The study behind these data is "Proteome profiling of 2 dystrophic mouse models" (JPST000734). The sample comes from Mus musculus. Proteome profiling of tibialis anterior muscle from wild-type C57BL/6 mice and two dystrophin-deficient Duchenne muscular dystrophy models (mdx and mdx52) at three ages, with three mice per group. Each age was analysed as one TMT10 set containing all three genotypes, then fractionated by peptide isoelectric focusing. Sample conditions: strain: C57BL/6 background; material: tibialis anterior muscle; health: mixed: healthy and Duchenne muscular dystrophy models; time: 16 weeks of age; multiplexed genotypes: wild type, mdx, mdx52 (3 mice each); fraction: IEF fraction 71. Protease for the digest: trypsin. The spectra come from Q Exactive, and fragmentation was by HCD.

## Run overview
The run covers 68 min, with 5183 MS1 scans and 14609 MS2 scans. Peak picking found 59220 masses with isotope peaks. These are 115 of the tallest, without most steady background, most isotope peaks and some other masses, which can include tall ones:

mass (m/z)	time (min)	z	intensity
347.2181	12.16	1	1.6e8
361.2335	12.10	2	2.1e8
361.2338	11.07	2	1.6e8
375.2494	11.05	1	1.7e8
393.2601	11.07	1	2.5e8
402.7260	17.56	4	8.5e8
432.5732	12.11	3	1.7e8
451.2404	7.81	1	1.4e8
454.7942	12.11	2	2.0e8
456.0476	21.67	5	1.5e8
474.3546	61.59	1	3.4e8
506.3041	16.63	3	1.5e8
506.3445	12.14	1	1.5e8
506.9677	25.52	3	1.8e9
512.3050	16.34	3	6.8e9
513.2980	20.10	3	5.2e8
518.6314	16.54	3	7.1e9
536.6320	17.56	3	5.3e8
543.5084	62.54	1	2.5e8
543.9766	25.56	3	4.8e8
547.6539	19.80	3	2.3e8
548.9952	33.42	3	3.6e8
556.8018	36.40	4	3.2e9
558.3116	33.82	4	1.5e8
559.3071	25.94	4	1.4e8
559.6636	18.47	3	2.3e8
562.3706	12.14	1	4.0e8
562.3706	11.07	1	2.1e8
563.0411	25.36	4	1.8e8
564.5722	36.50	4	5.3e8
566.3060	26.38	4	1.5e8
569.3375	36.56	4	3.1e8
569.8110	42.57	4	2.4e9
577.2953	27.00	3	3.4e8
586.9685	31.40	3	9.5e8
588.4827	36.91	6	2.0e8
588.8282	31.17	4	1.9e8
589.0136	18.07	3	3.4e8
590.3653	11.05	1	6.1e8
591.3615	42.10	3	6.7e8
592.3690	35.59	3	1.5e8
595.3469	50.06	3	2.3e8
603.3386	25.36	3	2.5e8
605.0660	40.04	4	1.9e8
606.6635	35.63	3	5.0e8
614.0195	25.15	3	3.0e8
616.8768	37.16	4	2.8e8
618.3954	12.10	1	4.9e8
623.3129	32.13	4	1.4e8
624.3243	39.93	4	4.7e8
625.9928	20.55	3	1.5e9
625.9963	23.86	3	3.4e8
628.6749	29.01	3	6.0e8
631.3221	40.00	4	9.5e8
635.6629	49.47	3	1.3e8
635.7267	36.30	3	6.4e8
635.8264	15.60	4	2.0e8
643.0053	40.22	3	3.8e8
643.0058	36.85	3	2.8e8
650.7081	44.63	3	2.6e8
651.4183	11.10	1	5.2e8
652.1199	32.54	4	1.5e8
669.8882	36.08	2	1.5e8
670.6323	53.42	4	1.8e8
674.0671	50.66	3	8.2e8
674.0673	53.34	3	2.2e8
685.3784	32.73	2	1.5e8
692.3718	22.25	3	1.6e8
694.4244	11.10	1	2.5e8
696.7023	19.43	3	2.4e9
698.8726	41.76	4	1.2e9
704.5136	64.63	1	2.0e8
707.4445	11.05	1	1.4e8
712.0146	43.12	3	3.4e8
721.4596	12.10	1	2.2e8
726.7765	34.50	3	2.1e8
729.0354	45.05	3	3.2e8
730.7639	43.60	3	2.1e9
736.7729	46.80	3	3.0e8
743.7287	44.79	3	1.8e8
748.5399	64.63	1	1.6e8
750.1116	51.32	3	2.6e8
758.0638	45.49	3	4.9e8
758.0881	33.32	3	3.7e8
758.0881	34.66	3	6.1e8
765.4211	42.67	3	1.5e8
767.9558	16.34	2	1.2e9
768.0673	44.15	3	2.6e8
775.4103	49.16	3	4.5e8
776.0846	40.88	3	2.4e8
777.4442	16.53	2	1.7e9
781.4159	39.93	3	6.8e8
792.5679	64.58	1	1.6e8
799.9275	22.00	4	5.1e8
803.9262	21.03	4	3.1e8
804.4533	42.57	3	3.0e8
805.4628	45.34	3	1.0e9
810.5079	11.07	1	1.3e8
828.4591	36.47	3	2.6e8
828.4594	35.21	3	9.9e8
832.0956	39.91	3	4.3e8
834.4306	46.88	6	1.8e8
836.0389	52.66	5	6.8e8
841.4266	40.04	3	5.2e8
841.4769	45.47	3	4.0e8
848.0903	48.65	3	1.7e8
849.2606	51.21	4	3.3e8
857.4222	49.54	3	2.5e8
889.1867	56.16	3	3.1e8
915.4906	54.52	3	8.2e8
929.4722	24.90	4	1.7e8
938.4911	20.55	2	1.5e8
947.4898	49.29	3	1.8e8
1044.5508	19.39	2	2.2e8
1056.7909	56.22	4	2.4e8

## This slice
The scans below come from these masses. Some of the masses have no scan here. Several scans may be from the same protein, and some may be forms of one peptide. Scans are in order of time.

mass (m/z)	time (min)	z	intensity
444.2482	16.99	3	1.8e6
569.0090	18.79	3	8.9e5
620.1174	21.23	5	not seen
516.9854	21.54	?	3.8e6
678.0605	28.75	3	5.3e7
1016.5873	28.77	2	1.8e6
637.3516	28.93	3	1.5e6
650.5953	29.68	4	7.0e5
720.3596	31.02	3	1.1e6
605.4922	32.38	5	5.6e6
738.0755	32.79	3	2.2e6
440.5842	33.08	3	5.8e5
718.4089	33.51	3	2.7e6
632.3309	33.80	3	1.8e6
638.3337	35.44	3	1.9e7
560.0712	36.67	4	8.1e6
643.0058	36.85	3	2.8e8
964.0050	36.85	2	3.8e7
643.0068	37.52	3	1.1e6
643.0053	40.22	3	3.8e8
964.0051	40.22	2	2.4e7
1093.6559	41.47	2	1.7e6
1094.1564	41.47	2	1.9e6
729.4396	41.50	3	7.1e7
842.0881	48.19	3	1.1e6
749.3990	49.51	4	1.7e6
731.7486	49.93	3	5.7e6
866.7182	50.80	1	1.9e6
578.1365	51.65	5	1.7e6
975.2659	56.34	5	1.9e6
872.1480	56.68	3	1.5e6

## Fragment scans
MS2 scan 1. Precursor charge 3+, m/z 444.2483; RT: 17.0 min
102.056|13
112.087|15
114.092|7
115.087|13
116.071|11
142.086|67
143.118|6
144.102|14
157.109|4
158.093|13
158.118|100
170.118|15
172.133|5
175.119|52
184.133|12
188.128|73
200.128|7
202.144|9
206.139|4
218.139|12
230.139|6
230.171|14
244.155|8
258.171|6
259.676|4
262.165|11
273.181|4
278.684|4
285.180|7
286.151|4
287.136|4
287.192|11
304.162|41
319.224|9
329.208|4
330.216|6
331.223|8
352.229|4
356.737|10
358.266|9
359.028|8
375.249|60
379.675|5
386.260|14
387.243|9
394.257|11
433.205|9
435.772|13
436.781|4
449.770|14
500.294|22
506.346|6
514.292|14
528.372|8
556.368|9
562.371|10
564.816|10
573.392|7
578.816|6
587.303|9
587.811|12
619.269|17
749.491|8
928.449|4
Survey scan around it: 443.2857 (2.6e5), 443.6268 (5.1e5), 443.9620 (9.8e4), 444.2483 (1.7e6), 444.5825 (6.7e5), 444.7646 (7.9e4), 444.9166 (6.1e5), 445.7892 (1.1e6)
Top candidate: [TMT6plex]-GVGLRGEEER (confidence 0.99)
From: Ufm1-specific protease 1 (Ufsp1, Q9CZP0)
Peak annotations:
| m/z | ion |
|---|---|
| 175.119 | y1 |
| 304.162 | y2 |
| 619.269 | y5 |
| 112.087 | immonium R-17 |
| 230.171 | intact tag |
| 449.770 | b7^2 |
| 386.260 | b2 |
| 514.292 | b8^2 |
| 158.093 | y1-17 |
| 102.056 | immonium E |
| 287.192 | b1 |
| 356.737 | b5^2 |
| 556.368 | b4 |
| 433.205 | y3 |
| 358.266 | a2 |
| 528.372 | a4 |
| 578.816 | b9^2 |
| 379.675 | y6-17^2 |
| 157.109 | y1-18 |
| 287.136 | y2-17 |
| 286.151 | y2-18 |
| 928.449 | y8-17 |

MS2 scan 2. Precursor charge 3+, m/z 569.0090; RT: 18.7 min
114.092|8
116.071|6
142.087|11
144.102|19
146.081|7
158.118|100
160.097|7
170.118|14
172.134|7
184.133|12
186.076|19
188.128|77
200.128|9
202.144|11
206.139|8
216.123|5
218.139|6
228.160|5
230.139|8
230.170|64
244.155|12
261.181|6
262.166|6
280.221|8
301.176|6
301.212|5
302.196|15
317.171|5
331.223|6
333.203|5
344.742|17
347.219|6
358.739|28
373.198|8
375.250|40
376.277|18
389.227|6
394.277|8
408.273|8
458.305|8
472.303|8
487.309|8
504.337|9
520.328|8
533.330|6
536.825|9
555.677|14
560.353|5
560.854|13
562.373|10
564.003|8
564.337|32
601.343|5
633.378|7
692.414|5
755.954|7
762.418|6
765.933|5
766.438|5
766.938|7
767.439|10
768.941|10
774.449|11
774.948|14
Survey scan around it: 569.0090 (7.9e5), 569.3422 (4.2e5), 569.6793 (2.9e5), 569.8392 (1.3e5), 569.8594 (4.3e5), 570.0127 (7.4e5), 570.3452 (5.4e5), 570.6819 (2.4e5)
Top candidate: [TMT6plex]-K[TMT6plex]EVQEEQK[TMT6plex] (confidence 0.90)
From: NAD(P)H dehydrogenase [quinone] 1 (Nqo1, Q64669)
Peak annotations:
| m/z | ion |
|---|---|
| 230.170 | intact tag |
| 358.739 | b2^2 |
| 376.277 | y1 |
| 504.337 | y2 |
| 536.825 | b5^2 |
| 487.309 | y2-17 |
| 472.303 | b4^2 |
| 373.198 | y4-17^2 |
| 408.273 | b3^2 |
| 633.378 | y3 |
| 762.418 | y4 |
| 601.343 | b6^2 |

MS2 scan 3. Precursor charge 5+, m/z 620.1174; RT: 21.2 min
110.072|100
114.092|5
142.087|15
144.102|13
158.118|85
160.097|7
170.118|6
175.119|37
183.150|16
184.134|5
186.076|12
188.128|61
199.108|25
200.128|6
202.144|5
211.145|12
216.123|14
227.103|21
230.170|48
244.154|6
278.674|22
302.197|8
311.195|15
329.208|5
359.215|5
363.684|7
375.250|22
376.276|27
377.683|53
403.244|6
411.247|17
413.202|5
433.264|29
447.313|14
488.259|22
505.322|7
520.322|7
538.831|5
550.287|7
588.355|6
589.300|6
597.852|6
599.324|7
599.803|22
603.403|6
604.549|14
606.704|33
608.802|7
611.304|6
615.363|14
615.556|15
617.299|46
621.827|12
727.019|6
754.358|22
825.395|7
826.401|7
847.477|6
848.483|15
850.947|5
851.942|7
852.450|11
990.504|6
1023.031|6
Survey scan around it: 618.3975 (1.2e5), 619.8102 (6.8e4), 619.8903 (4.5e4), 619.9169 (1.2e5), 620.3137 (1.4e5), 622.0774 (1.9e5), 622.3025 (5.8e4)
Top candidate: [TMT6plex]-EEEHAPEPIVHREEEHAPEPIVHR selected as M+1 (confidence 0.90)
From: Cardiomyopathy-associated protein 5 (Cmya5, E9QLJ0)
Peak annotations:
| m/z | ion |
|---|---|
| 110.072 | immonium H |
| 377.683 | b4^2 |
| 230.170 | intact tag |
| 617.299 | b3 |
| 175.119 | y1 |
| 488.259 | b2 |
| 754.358 | b4 |
| 411.247 | y3 |
| 848.483 | y7 iso1 |
| 311.195 | y5^2 |
| 826.401 | b5 iso1 |
| 825.395 | b5 |
| 589.300 | a3 |
| 847.477 | y7 |
| 1023.031 | y17^2 |
| 359.215 | b1 |
| 413.202 | b5^2 |

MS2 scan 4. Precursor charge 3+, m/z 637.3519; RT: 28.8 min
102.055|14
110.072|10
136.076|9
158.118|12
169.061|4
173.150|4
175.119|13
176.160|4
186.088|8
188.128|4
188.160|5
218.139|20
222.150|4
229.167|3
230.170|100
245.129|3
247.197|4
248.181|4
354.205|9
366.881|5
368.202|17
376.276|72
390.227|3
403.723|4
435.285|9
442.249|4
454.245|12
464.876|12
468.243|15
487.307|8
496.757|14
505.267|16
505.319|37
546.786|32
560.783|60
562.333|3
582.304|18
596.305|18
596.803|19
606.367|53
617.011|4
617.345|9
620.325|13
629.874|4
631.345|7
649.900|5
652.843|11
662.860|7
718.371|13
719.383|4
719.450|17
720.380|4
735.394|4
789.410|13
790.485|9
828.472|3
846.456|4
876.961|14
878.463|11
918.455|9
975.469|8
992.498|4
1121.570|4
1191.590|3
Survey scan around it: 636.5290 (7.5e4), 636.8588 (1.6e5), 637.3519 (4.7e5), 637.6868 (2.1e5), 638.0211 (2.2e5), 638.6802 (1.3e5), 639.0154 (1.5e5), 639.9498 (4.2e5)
Top candidate: [TMT6plex]-GRYEAEGQALTEK[TMT6plex] (confidence 0.99)
From: Protein bicaudal D homolog 2 (Bicd2, Q921C5)
Peak annotations:
| m/z | ion |
|---|---|
| 230.170 | intact tag |
| 376.276 | y1 |
| 560.783 | b8^2 |
| 606.367 | b3 |
| 505.319 | y2 |
| 596.803 | b9^2 iso1 |
| 596.305 | b9^2 |
| 368.202 | b4^2 |
| 719.450 | y4 |
| 468.243 | b6^2 |
| 496.757 | b7^2 |
| 102.055 | immonium E |
| 789.410 | b5-17 |
| 718.371 | b4-17 |
| 652.843 | b10^2 |
| 918.455 | b6-17 |
| 136.076 | immonium Y |
| 790.485 | y5 |
| 487.307 | y2-18 |
| 186.088 | internal GQ |
| 975.469 | b7-17 |
| 631.345 | parent-18^3 |
| 735.394 | b4 |
| 992.498 | b7 |
| 403.723 | b5^2 |
| 222.150 | b2^2 |
| 1191.590 | b9 |

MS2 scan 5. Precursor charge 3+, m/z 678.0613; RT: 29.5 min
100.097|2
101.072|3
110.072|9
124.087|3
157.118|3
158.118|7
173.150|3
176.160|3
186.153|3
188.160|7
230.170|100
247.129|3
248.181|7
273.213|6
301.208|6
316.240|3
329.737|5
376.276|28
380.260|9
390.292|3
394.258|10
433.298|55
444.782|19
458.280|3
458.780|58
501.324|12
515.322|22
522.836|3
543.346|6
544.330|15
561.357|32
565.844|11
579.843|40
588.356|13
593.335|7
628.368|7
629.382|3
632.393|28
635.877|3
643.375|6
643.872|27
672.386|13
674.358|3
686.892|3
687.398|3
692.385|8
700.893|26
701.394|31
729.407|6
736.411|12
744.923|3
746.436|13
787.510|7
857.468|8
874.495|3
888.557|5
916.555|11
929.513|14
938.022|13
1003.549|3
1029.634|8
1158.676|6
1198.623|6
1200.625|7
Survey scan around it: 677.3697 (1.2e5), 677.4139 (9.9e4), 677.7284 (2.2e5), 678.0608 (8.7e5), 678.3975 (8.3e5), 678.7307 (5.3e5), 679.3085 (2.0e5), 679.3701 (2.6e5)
Top candidate: [TMT6plex]-AK[TMT6plex]EELEQNAQGK[TMT6plex] (confidence 0.99)
From: Cardiomyopathy-associated protein 5 (Cmya5, E9QLJ0)
Peak annotations:
| m/z | ion |
|---|---|
| 230.170 | intact tag |
| 458.780 | b4^2 |
| 433.298 | y2 |
| 579.843 | b6^2 |
| 561.357 | y3 |
| 701.394 | b8^2 iso1 |
| 632.393 | y4 |
| 376.276 | y1 |
| 643.872 | b7^2 |
| 700.893 | b8^2 |
| 515.322 | b5^2 |
| 544.330 | y3-17 |
| 672.386 | parent-17^3 |
| 746.436 | y5 |
| 736.411 | b9^2 |
| 916.555 | b4 |
| 394.258 | b3^2 |
| 692.385 | b8-17^2 |
| 857.468 | y6-17 |
| 1029.634 | b5 |
| 787.510 | b3 |
| 1158.676 | b6 |
| 301.208 | b1 |
| 543.346 | y3-18 |
| 729.407 | y5-17 |
| 273.213 | a1 |
| 329.737 | b2^2 |
| 888.557 | a4 |
| 101.072 | immonium Q |
| 874.495 | y6 |

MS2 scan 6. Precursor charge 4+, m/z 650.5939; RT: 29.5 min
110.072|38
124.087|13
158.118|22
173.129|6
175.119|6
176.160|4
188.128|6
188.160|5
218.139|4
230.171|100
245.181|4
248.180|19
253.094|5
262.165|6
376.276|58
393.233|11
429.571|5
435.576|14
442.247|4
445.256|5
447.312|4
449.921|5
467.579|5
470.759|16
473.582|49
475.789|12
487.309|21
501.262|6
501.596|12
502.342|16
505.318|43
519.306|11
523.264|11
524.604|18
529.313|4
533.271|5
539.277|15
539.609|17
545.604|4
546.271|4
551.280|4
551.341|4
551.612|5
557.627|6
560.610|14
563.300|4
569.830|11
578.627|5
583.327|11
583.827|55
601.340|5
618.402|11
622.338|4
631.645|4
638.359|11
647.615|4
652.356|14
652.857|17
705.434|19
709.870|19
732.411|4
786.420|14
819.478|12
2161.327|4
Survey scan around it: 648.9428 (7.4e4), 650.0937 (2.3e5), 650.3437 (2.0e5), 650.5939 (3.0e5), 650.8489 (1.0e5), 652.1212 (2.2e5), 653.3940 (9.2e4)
Top candidate: [TMT6plex]-SEFK[TMT6plex]SEHDM[Oxidation]NVNSLEK[TMT6plex] selected as M+2 (confidence 0.90) / [TMT6plex]-SEFK[TMT6plex]SEHDM[Oxidation]N[Deamidated]VNSLEK[TMT6plex] selected as M+1 (confidence 0.05)
Either deamidation, or the instrument picked a heavier isotope.
From: Microtubule-actin cross-linking factor 1, isoforms 1/2/3/4 (Macf1, Q9QXZ0)
Peak annotations for the first candidate:
| m/z | ion |
|---|---|
| 230.171 | intact tag |
| 376.276 | y1 |
| 583.827 | b6^2 |
| 473.582 | b8^3 |
| 505.318 | y2 |
| 110.072 | immonium H |
| 487.309 | y2-18 |
| 709.870 | b8^2 |
| 705.434 | y4 |
| 652.857 | b7^2 iso1 |
| 652.356 | b7^2 |
| 560.610 | b10^3 |
| 819.478 | y5 |
| 475.789 | b4^2 |
| 519.306 | b5^2 |
| 618.402 | y3 |
| 253.094 | internal HD |
| 631.645 | b12^3 |

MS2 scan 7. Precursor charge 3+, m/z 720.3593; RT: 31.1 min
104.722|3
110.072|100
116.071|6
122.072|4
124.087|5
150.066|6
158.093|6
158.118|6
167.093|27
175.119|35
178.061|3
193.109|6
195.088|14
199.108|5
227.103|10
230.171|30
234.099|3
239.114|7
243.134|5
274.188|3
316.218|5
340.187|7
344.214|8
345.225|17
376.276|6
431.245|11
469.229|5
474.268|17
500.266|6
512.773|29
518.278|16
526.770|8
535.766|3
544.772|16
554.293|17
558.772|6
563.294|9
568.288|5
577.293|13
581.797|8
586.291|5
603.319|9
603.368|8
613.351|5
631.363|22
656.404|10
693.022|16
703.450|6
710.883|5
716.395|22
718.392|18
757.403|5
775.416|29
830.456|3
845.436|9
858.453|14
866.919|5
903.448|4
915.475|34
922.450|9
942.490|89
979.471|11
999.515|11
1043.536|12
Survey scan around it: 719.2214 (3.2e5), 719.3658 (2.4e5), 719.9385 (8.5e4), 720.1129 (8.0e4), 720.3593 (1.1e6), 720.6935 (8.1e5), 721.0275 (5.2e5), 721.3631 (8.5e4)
Top candidate: [TMT6plex]-NSSLSGM[Oxidation]GHTPELEEAVR (confidence 0.99)
From: Granule associated Rac and RHOG effector 1 (Garre1, Q8C5X1)
Peak annotations:
| m/z | ion |
|---|---|
| 110.072 | immonium H |
| 942.490 | y8 |
| 175.119 | y1 |
| 915.475 | b8-64 |
| 230.171 | intact tag |
| 775.416 | b6 |
| 167.093 | internal GH-28 |
| 716.395 | y6 |
| 631.363 | b4 |
| 718.392 | b5 |
| 345.225 | y3 |
| 474.268 | y4 |
| 518.278 | b3 |
| 858.453 | b7-64 |
| 195.088 | internal GH |
| 1043.536 | y9 |
| 431.245 | b2 |
| 979.471 | b8 |
| 227.103 | internal PE |
| 922.450 | b7 |
| 845.436 | y7 |
| 581.797 | y10-18^2 |
| 603.368 | a4 |
| 344.214 | b1 |
| 340.187 | internal PEL |
| 239.114 | internal HT |
| 500.266 | b3-18 |
| 158.093 | y1-17 |
| 558.772 | b9^2 |
| 243.134 | internal EL |
| 469.229 | internal PELE |
| 316.218 | a1 |
| 613.351 | b4-18 |
| 757.403 | b6-18 |
| 199.108 | internal TP |
| 274.188 | y2 |

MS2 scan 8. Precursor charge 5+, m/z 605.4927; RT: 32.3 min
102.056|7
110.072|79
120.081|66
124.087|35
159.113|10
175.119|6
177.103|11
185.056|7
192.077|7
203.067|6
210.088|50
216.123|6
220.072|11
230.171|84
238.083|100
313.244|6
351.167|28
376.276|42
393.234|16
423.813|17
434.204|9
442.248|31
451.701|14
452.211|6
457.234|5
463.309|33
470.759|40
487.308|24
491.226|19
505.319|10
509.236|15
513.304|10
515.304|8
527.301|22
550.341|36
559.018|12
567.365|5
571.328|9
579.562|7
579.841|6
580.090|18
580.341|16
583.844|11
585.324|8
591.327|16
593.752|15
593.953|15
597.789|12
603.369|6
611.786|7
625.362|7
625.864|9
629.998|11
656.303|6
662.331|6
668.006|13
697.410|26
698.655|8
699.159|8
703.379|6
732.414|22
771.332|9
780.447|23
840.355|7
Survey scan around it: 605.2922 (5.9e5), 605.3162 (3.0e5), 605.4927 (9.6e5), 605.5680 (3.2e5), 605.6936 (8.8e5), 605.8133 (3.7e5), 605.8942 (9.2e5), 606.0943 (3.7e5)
Top candidate: [TMT6plex]-HITGFDSVDDESK[Succinyl]HSGHM[Oxidation]FSSK[TMT6plex] selected as M+1 (confidence 0.35) / something else (confidence 0.65)
From: AMP deaminase 1 (Ampd1, Q3V1D3), if the peptide is right
Peak annotations:
| m/z | ion |
|---|---|
| 230.171 | intact tag |
| 110.072 | immonium H |
| 120.081 | immonium F |
| 376.276 | y1 |
| 550.341 | y3 |
| 463.309 | y2 |
| 697.410 | y4 |
| 780.447 | y5-64 |
| 393.234 | b5^2 |
| 102.056 | immonium E |

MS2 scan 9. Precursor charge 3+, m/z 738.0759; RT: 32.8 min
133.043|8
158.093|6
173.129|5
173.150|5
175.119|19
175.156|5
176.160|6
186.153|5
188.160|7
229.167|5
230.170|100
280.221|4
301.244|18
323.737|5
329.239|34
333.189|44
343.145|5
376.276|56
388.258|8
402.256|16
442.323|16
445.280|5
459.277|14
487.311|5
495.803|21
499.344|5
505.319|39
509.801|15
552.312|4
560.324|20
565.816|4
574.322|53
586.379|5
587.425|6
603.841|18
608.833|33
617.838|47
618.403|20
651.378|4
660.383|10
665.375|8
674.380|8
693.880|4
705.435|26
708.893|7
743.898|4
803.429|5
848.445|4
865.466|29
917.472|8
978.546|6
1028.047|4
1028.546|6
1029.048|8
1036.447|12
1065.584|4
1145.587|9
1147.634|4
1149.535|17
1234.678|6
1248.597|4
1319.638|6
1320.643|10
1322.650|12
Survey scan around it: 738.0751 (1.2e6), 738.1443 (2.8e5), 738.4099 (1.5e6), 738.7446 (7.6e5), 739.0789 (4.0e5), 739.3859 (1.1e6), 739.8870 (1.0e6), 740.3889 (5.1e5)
Top candidate: [TMT6plex]-K[TMT6plex]SENTESIC[Carbamidomethyl]SLEK[TMT6plex] (confidence 0.99)
From: UPF3 regulator of nonsense transcripts homolog B (yeast) (Upf3b, Q3ULL6)
Peak annotations:
| m/z | ion |
|---|---|
| 230.170 | intact tag |
| 376.276 | y1 |
| 574.322 | b6^2 |
| 617.838 | b7^2 |
| 505.319 | y2 |
| 608.833 | b7-18^2 |
| 865.466 | y5 |
| 705.435 | y4 |
| 618.403 | y3 |
| 402.256 | b3^2 |
| 509.801 | b5^2 |
| 459.277 | b4^2 |
| 133.043 | immonium C(cam) |
| 674.380 | b8^2 |
| 665.375 | b8-18^2 |
| 978.546 | y6 |
| 587.425 | b1 |
| 1234.678 | b7 |
| 487.311 | y2-18 |
| 1147.634 | b6 |
| 1065.584 | y7 |
| 848.445 | y5-17 |

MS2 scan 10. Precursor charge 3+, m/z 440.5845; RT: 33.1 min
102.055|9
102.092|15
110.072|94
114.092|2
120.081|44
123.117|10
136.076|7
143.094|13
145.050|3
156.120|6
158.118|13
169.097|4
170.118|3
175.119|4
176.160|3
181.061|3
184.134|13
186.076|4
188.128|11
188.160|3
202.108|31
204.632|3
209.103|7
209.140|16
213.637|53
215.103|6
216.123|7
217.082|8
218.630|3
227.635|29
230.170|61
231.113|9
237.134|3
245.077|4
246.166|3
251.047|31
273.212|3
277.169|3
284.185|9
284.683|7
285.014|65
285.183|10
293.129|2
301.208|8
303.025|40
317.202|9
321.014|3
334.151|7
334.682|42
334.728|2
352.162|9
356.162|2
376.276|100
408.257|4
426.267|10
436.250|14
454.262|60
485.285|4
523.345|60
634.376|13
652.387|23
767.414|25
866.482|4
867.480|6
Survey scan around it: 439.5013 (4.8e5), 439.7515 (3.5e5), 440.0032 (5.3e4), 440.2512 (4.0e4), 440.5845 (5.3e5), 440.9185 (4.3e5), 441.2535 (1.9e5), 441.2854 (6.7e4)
Top candidate: [TMT6plex]-AH[Oxidation]VDEFK[TMT6plex] (confidence 0.75) / something else (confidence 0.25)
From: UTP--glucose-1-phosphate uridylyltransferase (Ugp2, Q91ZJ5), if the peptide is right
Peak annotations:
| m/z | ion |
|---|---|
| 376.276 | y1 |
| 110.072 | immonium H |
| 230.170 | intact tag |
| 454.262 | b2 |
| 523.345 | y2 |
| 120.081 | immonium F |
| 334.682 | b4^2 |
| 227.635 | b2^2 |
| 767.414 | y4 |
| 652.387 | y3 |
| 436.250 | b2-18 |
| 634.376 | y3-18 |
| 426.267 | a2 |
| 102.055 | immonium E |
| 217.082 | internal DE-28 |
| 301.208 | b1 |
| 215.103 | internal VD |
| 866.482 | y5 |
| 245.077 | internal DE |
| 273.212 | a1 |
| 218.630 | b2-18^2 |
| 277.169 | b3^2 |

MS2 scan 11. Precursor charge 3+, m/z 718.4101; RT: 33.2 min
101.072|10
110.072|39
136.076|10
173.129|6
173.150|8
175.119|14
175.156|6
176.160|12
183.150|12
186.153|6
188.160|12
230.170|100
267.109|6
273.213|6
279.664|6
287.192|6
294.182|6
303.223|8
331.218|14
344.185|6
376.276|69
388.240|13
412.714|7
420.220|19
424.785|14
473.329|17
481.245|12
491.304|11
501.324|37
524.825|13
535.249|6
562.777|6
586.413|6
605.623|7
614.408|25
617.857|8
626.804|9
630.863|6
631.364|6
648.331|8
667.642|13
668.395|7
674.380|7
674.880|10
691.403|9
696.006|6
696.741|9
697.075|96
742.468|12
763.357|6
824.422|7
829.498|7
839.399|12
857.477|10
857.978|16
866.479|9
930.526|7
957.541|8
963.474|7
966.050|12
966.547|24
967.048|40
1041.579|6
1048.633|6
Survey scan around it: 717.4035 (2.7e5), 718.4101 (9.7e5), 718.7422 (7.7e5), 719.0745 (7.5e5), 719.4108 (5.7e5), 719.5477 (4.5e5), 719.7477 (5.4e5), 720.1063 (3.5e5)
Top candidate: [TMT6plex]-TGLLQSM[Oxidation]EAEK[TMT6plex]DK[TMT6plex] (confidence 0.99)
From: Calcium-binding and coiled-coil domain-containing protein 1 (Calcoco1, Q8CGU1)
Peak annotations:
| m/z | ion |
|---|---|
| 230.170 | intact tag |
| 697.075 | parent-64^3 |
| 376.276 | y1 |
| 501.324 | b3 |
| 614.408 | b4 |
| 473.329 | a3 |
| 424.785 | y3^2 |
| 331.218 | b1 |
| 524.825 | y5^2 |
| 388.240 | b2 |
| 742.468 | b5 |
| 491.304 | y2 |
| 101.072 | immonium Q |
| 303.223 | a1 |
| 829.498 | b6 |
| 1048.633 | y5 |
| 1041.579 | b8-64 |
| 586.413 | a4 |

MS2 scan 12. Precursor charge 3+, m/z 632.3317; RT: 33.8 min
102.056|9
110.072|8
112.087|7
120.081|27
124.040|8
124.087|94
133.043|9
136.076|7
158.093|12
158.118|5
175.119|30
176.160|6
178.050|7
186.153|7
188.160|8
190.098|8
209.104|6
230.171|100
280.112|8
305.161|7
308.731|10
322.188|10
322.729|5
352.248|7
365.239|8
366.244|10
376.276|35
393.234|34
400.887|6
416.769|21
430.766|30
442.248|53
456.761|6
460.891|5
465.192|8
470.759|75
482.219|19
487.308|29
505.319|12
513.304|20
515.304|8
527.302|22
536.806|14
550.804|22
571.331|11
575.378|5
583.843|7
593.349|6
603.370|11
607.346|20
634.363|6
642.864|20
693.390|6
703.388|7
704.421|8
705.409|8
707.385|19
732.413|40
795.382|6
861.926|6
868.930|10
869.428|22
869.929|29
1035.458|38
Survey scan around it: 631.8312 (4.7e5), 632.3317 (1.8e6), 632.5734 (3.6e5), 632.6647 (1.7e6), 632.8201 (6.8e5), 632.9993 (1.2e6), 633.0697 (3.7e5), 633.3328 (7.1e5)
Top candidate: [TMT6plex]-GK[TMT6plex]SEE[Dehydrated]ELAEC[Carbamidomethyl]FR (confidence 0.45) / [TMT6plex]-GK[TMT6plex]SEEE[Dehydrated]LAEC[Carbamidomethyl]FR (confidence 0.40)
The peaks do not settle the modification site.
From: Troponin C, skeletal muscle (Tnnc2, P20801)
Peak annotations for the first candidate:
| m/z | ion |
|---|---|
| 230.171 | intact tag |
| 1035.458 | y8 |
| 175.119 | y1 |
| 430.766 | b4^2 |
| 120.081 | immonium F |
| 550.804 | b6^2 |
| 642.864 | b8^2 |
| 607.346 | b7^2 |
| 482.219 | y3 |
| 707.385 | b9^2 |
| 158.093 | y1-17 |
| 366.244 | b3^2 |
| 322.188 | y2 |
| 102.056 | immonium E |
| 133.043 | immonium C(cam) |
| 465.192 | y3-17 |
| 305.161 | y2-17 |
| 112.087 | immonium R-17 |
| 795.382 | y6 |
| 322.729 | b2^2 |

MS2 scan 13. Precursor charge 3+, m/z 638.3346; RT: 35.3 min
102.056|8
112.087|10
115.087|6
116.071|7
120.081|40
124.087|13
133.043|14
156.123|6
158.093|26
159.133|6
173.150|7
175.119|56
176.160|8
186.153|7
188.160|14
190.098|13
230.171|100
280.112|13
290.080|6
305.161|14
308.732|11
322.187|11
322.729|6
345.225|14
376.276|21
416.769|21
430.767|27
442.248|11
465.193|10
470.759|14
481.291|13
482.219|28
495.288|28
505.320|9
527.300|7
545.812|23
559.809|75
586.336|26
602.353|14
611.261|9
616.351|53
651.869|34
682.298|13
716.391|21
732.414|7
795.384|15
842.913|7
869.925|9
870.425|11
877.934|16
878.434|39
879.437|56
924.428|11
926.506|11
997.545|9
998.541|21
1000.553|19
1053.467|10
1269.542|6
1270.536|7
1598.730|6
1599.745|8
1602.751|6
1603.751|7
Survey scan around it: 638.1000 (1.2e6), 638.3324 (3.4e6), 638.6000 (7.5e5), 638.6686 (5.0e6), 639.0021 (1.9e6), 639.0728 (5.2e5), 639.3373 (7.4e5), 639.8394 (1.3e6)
Top candidate: [TMT6plex]-GK[TMT6plex]SEEELAEC[Carbamidomethyl]FR (confidence 0.99)
From: Troponin C, skeletal muscle (Tnnc2, P20801)
Peak annotations:
| m/z | ion |
|---|---|
| 230.171 | intact tag |
| 559.809 | b6^2 |
| 175.119 | y1 |
| 616.351 | b7^2 |
| 120.081 | immonium F |
| 651.869 | b8^2 |
| 482.219 | y3 |
| 495.288 | b5^2 |
| 430.767 | b4^2 |
| 158.093 | y1-17 |
| 716.391 | b9^2 |
| 795.384 | y6 |
| 305.161 | y2-17 |
| 133.043 | immonium C(cam) |
| 682.298 | y5 |
| 322.187 | y2 |
| 924.428 | y7 |
| 465.193 | y3-17 |
| 1053.467 | y8 |
| 112.087 | immonium R-17 |
| 611.261 | y4 |
| 102.056 | immonium E |
| 1270.536 | y10 iso1 |
| 1269.542 | y10 |
| 290.080 | internal EC[Carbamidomethyl] |
| 322.729 | b2^2 |

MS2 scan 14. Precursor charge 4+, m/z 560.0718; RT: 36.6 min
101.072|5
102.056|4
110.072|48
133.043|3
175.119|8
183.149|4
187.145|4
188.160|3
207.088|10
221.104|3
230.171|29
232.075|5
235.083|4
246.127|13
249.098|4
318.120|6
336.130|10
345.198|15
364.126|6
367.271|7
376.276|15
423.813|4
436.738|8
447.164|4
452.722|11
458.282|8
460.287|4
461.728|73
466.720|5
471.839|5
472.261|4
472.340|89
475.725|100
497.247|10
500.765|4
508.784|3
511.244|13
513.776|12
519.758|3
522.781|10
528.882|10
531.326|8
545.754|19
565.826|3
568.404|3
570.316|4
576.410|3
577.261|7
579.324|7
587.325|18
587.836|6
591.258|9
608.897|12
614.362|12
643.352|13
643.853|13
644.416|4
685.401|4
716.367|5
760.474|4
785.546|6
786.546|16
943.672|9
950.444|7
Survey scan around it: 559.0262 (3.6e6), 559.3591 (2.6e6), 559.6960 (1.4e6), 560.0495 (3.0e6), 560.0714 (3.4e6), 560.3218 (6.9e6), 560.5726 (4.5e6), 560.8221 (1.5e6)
Top candidate: [TMT6plex]-DLEED[Dehydrated]HAC[Carbamidomethyl]IPIK[TMT6plex]K[TMT6plex] (confidence 0.85) / something else (confidence 0.15)
From: Elongation factor 2 (Eef2, P58252)
Peak annotations:
| m/z | ion |
|---|---|
| 475.725 | b6^2 |
| 472.340 | y4^2 |
| 110.072 | immonium H |
| 230.171 | intact tag |
| 587.325 | b3 |
| 376.276 | y1 |
| 345.198 | b1 |
| 511.244 | b7^2 |
| 608.897 | y6^2 |
| 207.088 | internal D[Dehydrated]H-28 |
| 528.882 | y5^2 |
| 591.258 | b8^2 |
| 943.672 | y4 |
| 458.282 | b2 |
| 950.444 | b6 |
| 367.271 | y2^2 |
| 364.126 | internal ED[Dehydrated]H |
| 716.367 | b4 |
| 232.075 | internal AC[Carbamidomethyl] |
| 466.720 | b6-18^2 |
| 423.813 | y3^2 |
| 102.056 | immonium E |
| 235.083 | internal D[Dehydrated]H |
| 644.416 | y7^2 |
| 133.043 | immonium C(cam) |
| 568.404 | internal PIK[TMT6plex] |

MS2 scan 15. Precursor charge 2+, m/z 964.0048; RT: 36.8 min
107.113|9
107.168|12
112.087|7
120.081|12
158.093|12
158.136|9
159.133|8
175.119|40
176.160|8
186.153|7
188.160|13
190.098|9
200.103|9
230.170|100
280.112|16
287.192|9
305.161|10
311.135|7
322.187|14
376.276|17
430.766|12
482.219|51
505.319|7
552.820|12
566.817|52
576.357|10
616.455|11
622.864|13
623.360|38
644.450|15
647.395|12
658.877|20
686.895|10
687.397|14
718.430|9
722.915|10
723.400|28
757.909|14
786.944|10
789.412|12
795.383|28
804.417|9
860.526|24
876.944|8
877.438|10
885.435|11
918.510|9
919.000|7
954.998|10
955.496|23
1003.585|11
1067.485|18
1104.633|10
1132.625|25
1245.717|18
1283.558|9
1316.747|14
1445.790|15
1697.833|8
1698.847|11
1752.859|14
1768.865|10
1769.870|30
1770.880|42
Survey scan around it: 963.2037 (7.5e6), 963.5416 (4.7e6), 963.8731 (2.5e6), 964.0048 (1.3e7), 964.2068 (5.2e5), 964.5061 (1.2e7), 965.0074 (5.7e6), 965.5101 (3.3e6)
Compared with scan 13, this peptide measures about 14.01 Da heavier. The peaks in common include scan 13's y1, y2, y3 and y6. Shifted by that mass, divided by the ion's charge: scan 13's b6^2 to 566.817, b7^2 to 623.360, b8^2 to 658.877, b9^2 to 723.400, y8 to 1067.485.
Top candidate: [TMT6plex]-GK[TMT6plex]SEE[Methyl]ELAEC[Carbamidomethyl]FR (confidence 0.85) / something else (confidence 0.15)
From: Troponin C, skeletal muscle (Tnnc2, P20801)
Peak annotations:
| m/z | ion |
|---|---|
| 230.170 | intact tag |
| 566.817 | b6^2 |
| 482.219 | y3 |
| 175.119 | y1 |
| 623.360 | b7^2 |
| 795.383 | y6 |
| 723.400 | b9^2 |
| 1132.625 | b6 |
| 860.526 | b4 |
| 955.496 | parent-17^2 |
| 658.877 | b8^2 |
| 1245.717 | b7 |
| 1067.485 | y8 |
| 644.450 | b2 |
| 1445.790 | b9 |
| 322.187 | y2 |
| 1316.747 | b8 |
| 120.081 | immonium F |
| 158.093 | y1-17 |
| 616.455 | a2 |
| 1003.585 | b5 |
| 1104.633 | a6 |
| 305.161 | y2-17 |
| 877.438 | b11^2 iso1 |
| 954.998 | parent-18^2 |
| 287.192 | b1 |
| 1283.558 | y10 |
| 876.944 | b11^2 |
| 112.087 | immonium R-17 |

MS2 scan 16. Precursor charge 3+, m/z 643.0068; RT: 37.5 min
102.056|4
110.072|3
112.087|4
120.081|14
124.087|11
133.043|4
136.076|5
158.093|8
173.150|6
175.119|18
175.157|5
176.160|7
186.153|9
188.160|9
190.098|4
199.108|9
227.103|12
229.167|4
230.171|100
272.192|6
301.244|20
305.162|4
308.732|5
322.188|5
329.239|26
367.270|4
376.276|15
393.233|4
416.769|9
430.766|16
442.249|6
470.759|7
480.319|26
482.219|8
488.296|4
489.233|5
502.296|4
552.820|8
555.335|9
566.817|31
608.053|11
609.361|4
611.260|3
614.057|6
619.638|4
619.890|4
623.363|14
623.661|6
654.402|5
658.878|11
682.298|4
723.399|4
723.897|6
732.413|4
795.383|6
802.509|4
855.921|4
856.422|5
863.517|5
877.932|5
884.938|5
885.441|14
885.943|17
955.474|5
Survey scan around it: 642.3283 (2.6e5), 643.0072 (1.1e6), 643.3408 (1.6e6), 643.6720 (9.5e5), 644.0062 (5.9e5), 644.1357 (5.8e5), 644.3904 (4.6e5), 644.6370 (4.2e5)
The same neutral mass as scan 15, in a different charge state. The peaks in common include that scan's b6^2, b7^2, b8^2, b9^2, y1, y2, y3 and y6.
Top candidate: [TMT6plex]-GK[TMT6plex]SEE[Methyl]ELAEC[Carbamidomethyl]FR (confidence 0.75) / [TMT6plex]-GK[TMT6plex]SEEE[Methyl]LAEC[Carbamidomethyl]FR (confidence 0.05) / [TMT6plex]-GK[TMT6plex]SE[Methyl]EELAEC[Carbamidomethyl]FR (confidence 0.05)
The peaks do not settle the modification site.
From: Troponin C, skeletal muscle (Tnnc2, P20801)
Peak annotations for the first candidate:
| m/z | ion |
|---|---|
| 230.171 | intact tag |
| 566.817 | b6^2 |
| 175.119 | y1 |
| 430.766 | b4^2 |
| 120.081 | immonium F |
| 623.363 | b7^2 |
| 658.878 | b8^2 |
| 482.219 | y3 |
| 158.093 | y1-17 |
| 723.897 | b9^2 iso1 |
| 795.383 | y6 |
| 322.188 | y2 |
| 682.298 | y5 |
| 502.296 | b5^2 |
| 102.056 | immonium E |
| 133.043 | immonium C(cam) |
| 723.399 | b9^2 |
| 305.162 | y2-17 |
| 112.087 | immonium R-17 |
| 611.260 | y4 |

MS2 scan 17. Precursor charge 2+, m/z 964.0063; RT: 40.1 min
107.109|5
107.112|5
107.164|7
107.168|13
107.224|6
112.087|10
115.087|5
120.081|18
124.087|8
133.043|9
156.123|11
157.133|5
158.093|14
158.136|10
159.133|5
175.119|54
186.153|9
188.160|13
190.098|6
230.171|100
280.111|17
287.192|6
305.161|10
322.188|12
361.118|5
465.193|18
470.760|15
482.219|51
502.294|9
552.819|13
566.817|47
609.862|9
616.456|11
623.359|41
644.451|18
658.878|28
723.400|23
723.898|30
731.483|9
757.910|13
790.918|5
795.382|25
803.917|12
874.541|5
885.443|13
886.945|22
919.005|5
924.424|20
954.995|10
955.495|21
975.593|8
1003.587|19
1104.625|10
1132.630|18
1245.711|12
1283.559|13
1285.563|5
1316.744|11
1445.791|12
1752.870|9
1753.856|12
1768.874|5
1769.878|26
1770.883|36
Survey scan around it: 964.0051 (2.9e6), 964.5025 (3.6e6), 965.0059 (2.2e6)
The same precursor as scan 15, but 3 min later. A modification may sit on another residue here, which would move the fragments between the two sites. Recurring here: that scan's b8^2, b9, b9^2, y1, y2, y3, y6 and y10.
Top candidate: [TMT6plex]-GK[TMT6plex]SE[Methyl]EELAEC[Carbamidomethyl]FR (confidence 0.85) / [TMT6plex]-GK[TMT6plex]SEE[Methyl]ELAEC[Carbamidomethyl]FR (confidence 0.05)
The peaks do not settle the modification site.
From: Troponin C, skeletal muscle (Tnnc2, P20801)
Peak annotations for the first candidate:
| m/z | ion |
|---|---|
| 230.171 | intact tag |
| 175.119 | y1 |
| 482.219 | y3 |
| 566.817 | b6^2 |
| 623.359 | b7^2 |
| 723.898 | b9^2 iso1 |
| 658.878 | b8^2 |
| 795.382 | y6 |
| 723.400 | b9^2 |
| 955.495 | parent-17^2 |
| 924.424 | y7 |
| 1003.587 | b5 |
| 644.451 | b2 |
| 120.081 | immonium F |
| 465.193 | y3-17 |
| 1132.630 | b6 |
| 158.093 | y1-17 |
| 1283.559 | y10 |
| 322.188 | y2 |
| 1445.791 | b9 |
| 1245.711 | b7 |
| 616.456 | a2 |
| 1316.744 | b8 |
| 112.087 | immonium R-17 |
| 954.995 | parent-18^2 |
| 1104.625 | a6 |
| 305.161 | y2-17 |
| 133.043 | immonium C(cam) |
| 731.483 | b3 |
| 975.593 | a5 |
| 287.192 | b1 |
| 874.541 | b4 |
| 361.118 | internal AEC[Carbamidomethyl] |

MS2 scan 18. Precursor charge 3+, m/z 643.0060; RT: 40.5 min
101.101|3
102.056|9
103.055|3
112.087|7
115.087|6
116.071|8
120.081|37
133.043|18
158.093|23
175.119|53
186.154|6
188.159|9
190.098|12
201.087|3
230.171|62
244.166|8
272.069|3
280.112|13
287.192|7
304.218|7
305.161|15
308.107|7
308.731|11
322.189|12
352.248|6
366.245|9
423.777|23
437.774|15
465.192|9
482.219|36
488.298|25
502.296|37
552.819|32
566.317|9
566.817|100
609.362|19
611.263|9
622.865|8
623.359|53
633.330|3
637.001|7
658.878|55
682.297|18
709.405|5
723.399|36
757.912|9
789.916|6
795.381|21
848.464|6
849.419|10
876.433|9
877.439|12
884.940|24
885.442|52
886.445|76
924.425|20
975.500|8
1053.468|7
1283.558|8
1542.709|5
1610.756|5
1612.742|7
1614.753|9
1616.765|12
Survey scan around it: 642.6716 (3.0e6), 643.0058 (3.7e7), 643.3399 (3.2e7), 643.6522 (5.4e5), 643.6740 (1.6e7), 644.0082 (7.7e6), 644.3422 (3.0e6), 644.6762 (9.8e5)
Same neutral mass as scan 15, in a different charge state, but 4 min later. A modification may sit on another residue here, which would move the fragments between the two sites. The peaks in common include scan 15's b7^2, b8^2, b9^2, y1, y2, y3, y6 and y10.
Top candidate: [TMT6plex]-GK[TMT6plex]SE[Methyl]EELAEC[Carbamidomethyl]FR (confidence 0.90)
From: Troponin C, skeletal muscle (Tnnc2, P20801)
Peak annotations:
| m/z | ion |
|---|---|
| 566.817 | b6^2 |
| 230.171 | intact tag |
| 658.878 | b8^2 |
| 175.119 | y1 |
| 623.359 | b7^2 |
| 120.081 | immonium F |
| 502.296 | b5^2 |
| 482.219 | y3 |
| 723.399 | b9^2 |
| 158.093 | y1-17 |
| 795.381 | y6 |
| 924.425 | y7 |
| 133.043 | immonium C(cam) |
| 682.297 | y5 |
| 437.774 | b4^2 |
| 305.161 | y2-17 |
| 280.112 | internal C[Carbamidomethyl]F-28 |
| 322.189 | y2 |
| 102.056 | immonium E |
| 366.245 | b3^2 |
| 611.263 | y4 |
| 465.192 | y3-17 |
| 1283.558 | y10 |
| 287.192 | b1 |
| 1053.468 | y8 |
| 112.087 | immonium R-17 |
| 308.107 | internal C[Carbamidomethyl]F |
| 637.001 | parent-18^3 |
| 201.087 | internal AE |

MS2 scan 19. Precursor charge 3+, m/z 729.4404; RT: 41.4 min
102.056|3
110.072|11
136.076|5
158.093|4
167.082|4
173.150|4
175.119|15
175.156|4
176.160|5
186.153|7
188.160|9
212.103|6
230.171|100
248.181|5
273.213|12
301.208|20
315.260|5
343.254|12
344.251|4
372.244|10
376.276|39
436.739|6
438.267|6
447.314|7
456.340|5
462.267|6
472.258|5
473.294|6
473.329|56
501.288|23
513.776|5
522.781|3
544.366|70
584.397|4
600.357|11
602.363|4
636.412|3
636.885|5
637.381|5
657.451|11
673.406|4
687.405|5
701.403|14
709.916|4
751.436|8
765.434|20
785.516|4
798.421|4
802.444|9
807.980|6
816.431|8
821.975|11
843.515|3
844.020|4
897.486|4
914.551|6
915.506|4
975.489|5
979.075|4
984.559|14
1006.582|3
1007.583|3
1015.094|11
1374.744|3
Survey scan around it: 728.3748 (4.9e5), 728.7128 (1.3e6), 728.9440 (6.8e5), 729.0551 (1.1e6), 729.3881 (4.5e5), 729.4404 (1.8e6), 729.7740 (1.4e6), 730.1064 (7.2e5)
Top candidate: [TMT6plex]-AAEVESVK[TMT6plex]EQLPAK[TMT6plex] (confidence 0.99)
From: Microtubule-associated protein 4 (Map4, P27546)
Peak annotations:
| m/z | ion |
|---|---|
| 230.171 | intact tag |
| 544.366 | y3 |
| 376.276 | y1 |
| 501.288 | b3 |
| 765.434 | b10^2 |
| 301.208 | b1 |
| 701.403 | b9^2 |
| 273.213 | a1 |
| 657.451 | y4 |
| 600.357 | b4 |
| 821.975 | b11^2 |
| 372.244 | b2 |
| 816.431 | b6 |
| 447.314 | y2 |
| 914.551 | y6 |
| 473.294 | a3 |
| 637.381 | b8^2 iso1 |
| 636.885 | b8^2 |
| 785.516 | y5 |
| 915.506 | b7 |
| 897.486 | b7-18 |
| 673.406 | internal ESVK[TMT6plex] |
| 844.020 | y11^2 iso1 |
| 798.421 | b6-18 |
| 344.251 | a2 |
| 843.515 | y11^2 |
| 102.056 | immonium E |
| 636.412 | y7^2 |

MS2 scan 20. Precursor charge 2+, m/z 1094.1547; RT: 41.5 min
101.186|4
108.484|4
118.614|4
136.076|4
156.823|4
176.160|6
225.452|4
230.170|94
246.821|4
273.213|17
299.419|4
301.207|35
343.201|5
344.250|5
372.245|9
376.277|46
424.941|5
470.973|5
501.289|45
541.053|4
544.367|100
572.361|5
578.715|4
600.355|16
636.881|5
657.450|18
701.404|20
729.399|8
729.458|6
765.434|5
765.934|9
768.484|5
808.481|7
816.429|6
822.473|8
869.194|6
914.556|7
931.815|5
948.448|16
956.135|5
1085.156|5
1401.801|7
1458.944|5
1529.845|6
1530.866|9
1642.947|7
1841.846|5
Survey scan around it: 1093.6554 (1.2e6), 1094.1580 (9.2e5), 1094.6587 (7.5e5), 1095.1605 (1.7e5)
Top candidate: [TMT6plex]-AAEVESVK[TMT6plex]EQLPAK[TMT6plex] selected as M+1 (confidence 0.99)
From: Microtubule-associated protein 4 (Map4, P27546)
Peak annotations:
| m/z | ion |
|---|---|
| 544.367 | y3 |
| 230.170 | intact tag |
| 376.277 | y1 |
| 501.289 | b3 |
| 301.207 | b1 |
| 701.404 | b9^2 |
| 657.450 | y4 |
| 273.213 | a1 |
| 600.355 | b4 |
| 372.245 | b2 |
| 765.934 | b10^2 iso1 |
| 729.399 | b5 |
| 1642.947 | b11 |
| 914.556 | y6 |
| 1401.801 | b9 |
| 1529.845 | b10 |
| 729.458 | y9^2 |
| 816.429 | b6 |
| 765.434 | b10^2 |
| 768.484 | y5-17 |
| 572.361 | a4 |
| 344.250 | a2 |
| 636.881 | b8^2 |

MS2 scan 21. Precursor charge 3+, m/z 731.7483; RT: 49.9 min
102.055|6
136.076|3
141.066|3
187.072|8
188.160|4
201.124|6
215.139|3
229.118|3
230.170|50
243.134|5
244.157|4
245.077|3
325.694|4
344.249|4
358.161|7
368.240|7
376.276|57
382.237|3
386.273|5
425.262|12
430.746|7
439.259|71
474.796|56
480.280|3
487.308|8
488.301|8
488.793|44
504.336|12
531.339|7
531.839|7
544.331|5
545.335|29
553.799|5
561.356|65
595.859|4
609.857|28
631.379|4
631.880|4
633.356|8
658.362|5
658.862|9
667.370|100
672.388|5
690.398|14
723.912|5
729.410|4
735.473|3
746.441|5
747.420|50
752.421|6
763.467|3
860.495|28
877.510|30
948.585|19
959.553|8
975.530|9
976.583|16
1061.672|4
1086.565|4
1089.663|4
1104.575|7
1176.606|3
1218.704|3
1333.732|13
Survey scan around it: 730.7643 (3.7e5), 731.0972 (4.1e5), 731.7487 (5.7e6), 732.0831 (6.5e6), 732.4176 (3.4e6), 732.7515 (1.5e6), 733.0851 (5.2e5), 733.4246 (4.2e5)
Top candidate: [TMT6plex]-RYTLNVLEDLGEGQK[TMT6plex] (confidence 0.99)
From: Plastin-3 (Pls3, Q99K51)
Peak annotations:
| m/z | ion |
|---|---|
| 667.370 | b9^2 |
| 439.259 | b5^2 |
| 561.356 | y3 |
| 376.276 | y1 |
| 230.170 | intact tag |
| 747.420 | y5 |
| 488.793 | b6^2 |
| 877.510 | b5 |
| 545.335 | b7^2 |
| 609.857 | b8^2 |
| 948.585 | a6 |
| 976.583 | b6 |
| 690.398 | y4 |
| 1333.732 | b9 |
| 504.336 | y2 |
| 975.530 | y7 |
| 658.862 | y10^2 |
| 633.356 | b3-17 |
| 187.072 | internal GE |
| 487.308 | y2-17 |
| 959.553 | b6-17 |
| 1104.575 | y8 |
| 430.746 | b5-17^2 |
| 358.161 | internal LED |
| 102.055 | immonium E |
| 752.421 | b11^2 |
| 201.124 | internal DL-28 |
| 243.134 | internal LE |
| 658.362 | b9-18^2 |
| 544.331 | y3-17 |
| 723.912 | b10^2 |
| 672.388 | y4-18 |
| 386.273 | b1 |
| 746.441 | b4-17 |
| 1061.672 | a7 |
| 1089.663 | b7 |
| 325.694 | b3^2 |
| 1086.565 | y8-18 |
| 729.410 | y5-18 |
| 244.157 | y2-17^2 |
| 215.139 | internal TL |
| 229.118 | internal DL |
| 245.077 | internal ED |
| 136.076 | immonium Y |
| 1218.704 | b8 |
| 382.237 | b4^2 |
| 763.467 | b4 |
| 735.473 | a4 |
| 480.280 | b6-17^2 |

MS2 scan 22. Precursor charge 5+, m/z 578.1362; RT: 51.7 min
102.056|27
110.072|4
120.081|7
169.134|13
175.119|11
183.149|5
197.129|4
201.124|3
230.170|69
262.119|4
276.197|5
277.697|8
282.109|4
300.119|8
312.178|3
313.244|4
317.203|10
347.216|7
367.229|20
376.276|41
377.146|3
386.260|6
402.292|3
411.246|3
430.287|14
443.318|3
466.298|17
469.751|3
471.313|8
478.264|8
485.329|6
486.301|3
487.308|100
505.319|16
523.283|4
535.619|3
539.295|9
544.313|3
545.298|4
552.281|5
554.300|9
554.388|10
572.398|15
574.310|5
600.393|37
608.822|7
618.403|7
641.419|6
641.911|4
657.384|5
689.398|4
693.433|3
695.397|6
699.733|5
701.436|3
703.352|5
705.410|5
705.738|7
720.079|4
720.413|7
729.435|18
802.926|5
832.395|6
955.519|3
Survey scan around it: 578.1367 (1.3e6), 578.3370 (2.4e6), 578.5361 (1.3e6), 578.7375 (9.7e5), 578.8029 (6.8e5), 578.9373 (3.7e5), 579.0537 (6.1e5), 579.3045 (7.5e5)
Top candidate: [TMT6plex]-SLGIEPVK[TMT6plex]PIGTEPGPSILEK[TMT6plex] + a calcium ion in place of two protons (+37.947 Da) (site open) (confidence 0.40) / something else (confidence 0.60)
From: Cardiomyopathy-associated protein 5 (Cmya5, E9QLJ0), if the peptide is right
Peak annotations:
| m/z | ion |
|---|---|
| 487.308 | b3 |
| 230.170 | intact tag |
| 376.276 | y1 |
| 600.393 | b4 |
| 102.056 | immonium E |
| 729.435 | b5 |
| 505.319 | y2 |
| 572.398 | a4 |
| 430.287 | b2 |
| 554.388 | internal PVK[TMT6plex] |
| 317.203 | b1 |
| 720.413 | y16^3 iso1 |
| 618.403 | y3 |
| 802.926 | y13^2 |
| 720.079 | y16^3 |
| 641.911 | b8^2 |
| 402.292 | a2 |
| 701.436 | a5 |

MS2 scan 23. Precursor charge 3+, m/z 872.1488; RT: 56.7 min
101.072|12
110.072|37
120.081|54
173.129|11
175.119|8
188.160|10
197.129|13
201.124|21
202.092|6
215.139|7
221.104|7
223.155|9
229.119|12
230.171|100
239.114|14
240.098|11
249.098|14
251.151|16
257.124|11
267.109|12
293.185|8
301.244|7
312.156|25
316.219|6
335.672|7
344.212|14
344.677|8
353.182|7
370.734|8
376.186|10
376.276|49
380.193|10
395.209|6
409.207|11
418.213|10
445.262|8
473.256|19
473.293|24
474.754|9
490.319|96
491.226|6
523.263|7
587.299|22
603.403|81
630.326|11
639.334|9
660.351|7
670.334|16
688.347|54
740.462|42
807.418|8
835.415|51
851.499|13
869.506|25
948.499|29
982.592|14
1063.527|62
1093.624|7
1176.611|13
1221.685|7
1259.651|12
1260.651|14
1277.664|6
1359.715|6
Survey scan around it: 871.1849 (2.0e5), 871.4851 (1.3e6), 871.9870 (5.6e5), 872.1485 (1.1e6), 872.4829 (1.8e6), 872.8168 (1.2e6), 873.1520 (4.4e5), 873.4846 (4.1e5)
Top candidate: [TMT6plex]-NENTFLDLTVQQIEHLNK[TMT6plex] (confidence 0.99)
From: UTP--glucose-1-phosphate uridylyltransferase (Ugp2, Q91ZJ5)
Peak annotations:
| m/z | ion |
|---|---|
| 230.171 | intact tag |
| 490.319 | y2 |
| 603.403 | y3 |
| 1063.527 | b7 |
| 688.347 | b4 |
| 120.081 | immonium F |
| 835.415 | b5 |
| 376.276 | y1 |
| 740.462 | y4 |
| 110.072 | immonium H |
| 948.499 | b6 |
| 869.506 | y5 |
| 473.293 | y2-17 |
| 587.299 | b3 |
| 201.124 | internal TV |
| 473.256 | b2 |
| 251.151 | internal HL |
| 670.334 | b4-18 |
| 1260.651 | b9-18 iso1 |
| 249.098 | internal EH-18 |
| 239.114 | internal EH-28 |
| 344.212 | b1 |
| 982.592 | y6 |
| 851.499 | y5-18 |
| 197.129 | internal LT-18 |
| 1176.611 | b8 |
| 229.119 | internal LD |
| 1259.651 | b9-18 |
| 267.109 | internal EH |
| 101.072 | immonium Q |
| 173.129 | internal TV-28 |
| 257.124 | internal QQ |
| 376.186 | internal FLD |
| 380.193 | internal IEH |
| 223.155 | internal HL-28 |
| 807.418 | a5 |
| 370.734 | y4^2 |
| 445.262 | a2 |
| 215.139 | internal LT |
| 1093.624 | y7-17 |
| 1221.685 | y8-17 |
| 660.351 | a4 |
| 1277.664 | b9 |
| 316.219 | a1 |

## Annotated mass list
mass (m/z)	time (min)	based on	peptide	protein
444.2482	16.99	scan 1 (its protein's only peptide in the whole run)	[TMT6plex]-GVGLRGEEER	Ufsp1 (rests on one peptide)
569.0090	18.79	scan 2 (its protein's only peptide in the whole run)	[TMT6plex]-K[TMT6plex]EVQEEQK[TMT6plex]	Nqo1 (rests on one peptide)
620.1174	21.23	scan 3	[TMT6plex]-EEEHAPEPIVHREEEHAPEPIVHR selected as M+1	Cmya5
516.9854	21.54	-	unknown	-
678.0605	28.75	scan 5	[TMT6plex]-AK[TMT6plex]EELEQNAQGK[TMT6plex]	Cmya5
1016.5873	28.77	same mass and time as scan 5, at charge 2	[TMT6plex]-AK[TMT6plex]EELEQNAQGK[TMT6plex]	Cmya5
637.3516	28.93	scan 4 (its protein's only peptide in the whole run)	[TMT6plex]-GRYEAEGQALTEK[TMT6plex]	Bicd2 (rests on one peptide)
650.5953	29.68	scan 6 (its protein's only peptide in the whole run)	[TMT6plex]-SEFK[TMT6plex]SEHDM[Oxidation]NVNSLEK[TMT6plex] selected as M+2	Macf1 (rests on one peptide)
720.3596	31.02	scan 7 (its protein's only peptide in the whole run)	[TMT6plex]-NSSLSGM[Oxidation]GHTPELEEAVR	Garre1 (rests on one peptide)
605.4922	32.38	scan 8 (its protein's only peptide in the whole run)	[TMT6plex]-HITGFDSVDDESK[Succinyl]HSGHM[Oxidation]FSSK[TMT6plex] selected as M+1 (only a guess)	Ampd1, if the peptide is right (rests on one peptide)
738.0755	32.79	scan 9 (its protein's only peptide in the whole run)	[TMT6plex]-K[TMT6plex]SENTESIC[Carbamidomethyl]SLEK[TMT6plex]	Upf3b (rests on one peptide)
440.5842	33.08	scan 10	[TMT6plex]-AH[Oxidation]VDEFK[TMT6plex] (uncertain)	Ugp2, if the peptide is right
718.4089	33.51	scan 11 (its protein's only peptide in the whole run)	[TMT6plex]-TGLLQSM[Oxidation]EAEK[TMT6plex]DK[TMT6plex]	Calcoco1 (rests on one peptide)
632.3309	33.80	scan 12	[TMT6plex]-GK[TMT6plex]SEE[Dehydrated]ELAEC[Carbamidomethyl]FR (site uncertain)	Tnnc2
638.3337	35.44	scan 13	[TMT6plex]-GK[TMT6plex]SEEELAEC[Carbamidomethyl]FR	Tnnc2
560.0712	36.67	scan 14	[TMT6plex]-DLEED[Dehydrated]HAC[Carbamidomethyl]IPIK[TMT6plex]K[TMT6plex]	Eef2
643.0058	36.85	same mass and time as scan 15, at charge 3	[TMT6plex]-GK[TMT6plex]SEE[Methyl]ELAEC[Carbamidomethyl]FR	Tnnc2
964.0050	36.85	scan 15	[TMT6plex]-GK[TMT6plex]SEE[Methyl]ELAEC[Carbamidomethyl]FR	Tnnc2
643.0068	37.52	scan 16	[TMT6plex]-GK[TMT6plex]SEE[Methyl]ELAEC[Carbamidomethyl]FR (site uncertain)	Tnnc2
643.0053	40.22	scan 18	[TMT6plex]-GK[TMT6plex]SE[Methyl]EELAEC[Carbamidomethyl]FR	Tnnc2
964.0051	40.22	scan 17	[TMT6plex]-GK[TMT6plex]SE[Methyl]EELAEC[Carbamidomethyl]FR (site uncertain)	Tnnc2
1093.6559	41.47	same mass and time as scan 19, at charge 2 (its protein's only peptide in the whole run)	[TMT6plex]-AAEVESVK[TMT6plex]EQLPAK[TMT6plex]	Map4 (rests on one peptide)
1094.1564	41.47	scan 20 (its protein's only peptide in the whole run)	[TMT6plex]-AAEVESVK[TMT6plex]EQLPAK[TMT6plex] selected as M+1	Map4 (rests on one peptide)
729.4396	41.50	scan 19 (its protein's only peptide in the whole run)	[TMT6plex]-AAEVESVK[TMT6plex]EQLPAK[TMT6plex]	Map4 (rests on one peptide)
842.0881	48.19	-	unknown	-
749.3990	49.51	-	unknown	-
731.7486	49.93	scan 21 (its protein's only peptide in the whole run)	[TMT6plex]-RYTLNVLEDLGEGQK[TMT6plex]	Pls3 (rests on one peptide)
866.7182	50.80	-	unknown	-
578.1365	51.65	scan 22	[TMT6plex]-SLGIEPVK[TMT6plex]PIGTEPGPSILEK[TMT6plex] with a calcium ion in place of two protons (+37.947 Da) (unlocalised) (only a guess)	Cmya5, if the peptide is right
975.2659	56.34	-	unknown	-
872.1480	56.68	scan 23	[TMT6plex]-NENTFLDLTVQQIEHLNK[TMT6plex]	Ugp2

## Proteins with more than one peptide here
- Scans 3 and 5: 2 peptides of Cardiomyopathy-associated protein 5 (Cmya5, E9QLJ0). These scans cover residues 387-398 and 483-506 of its 3676 residues. Scan 22 may belong here too.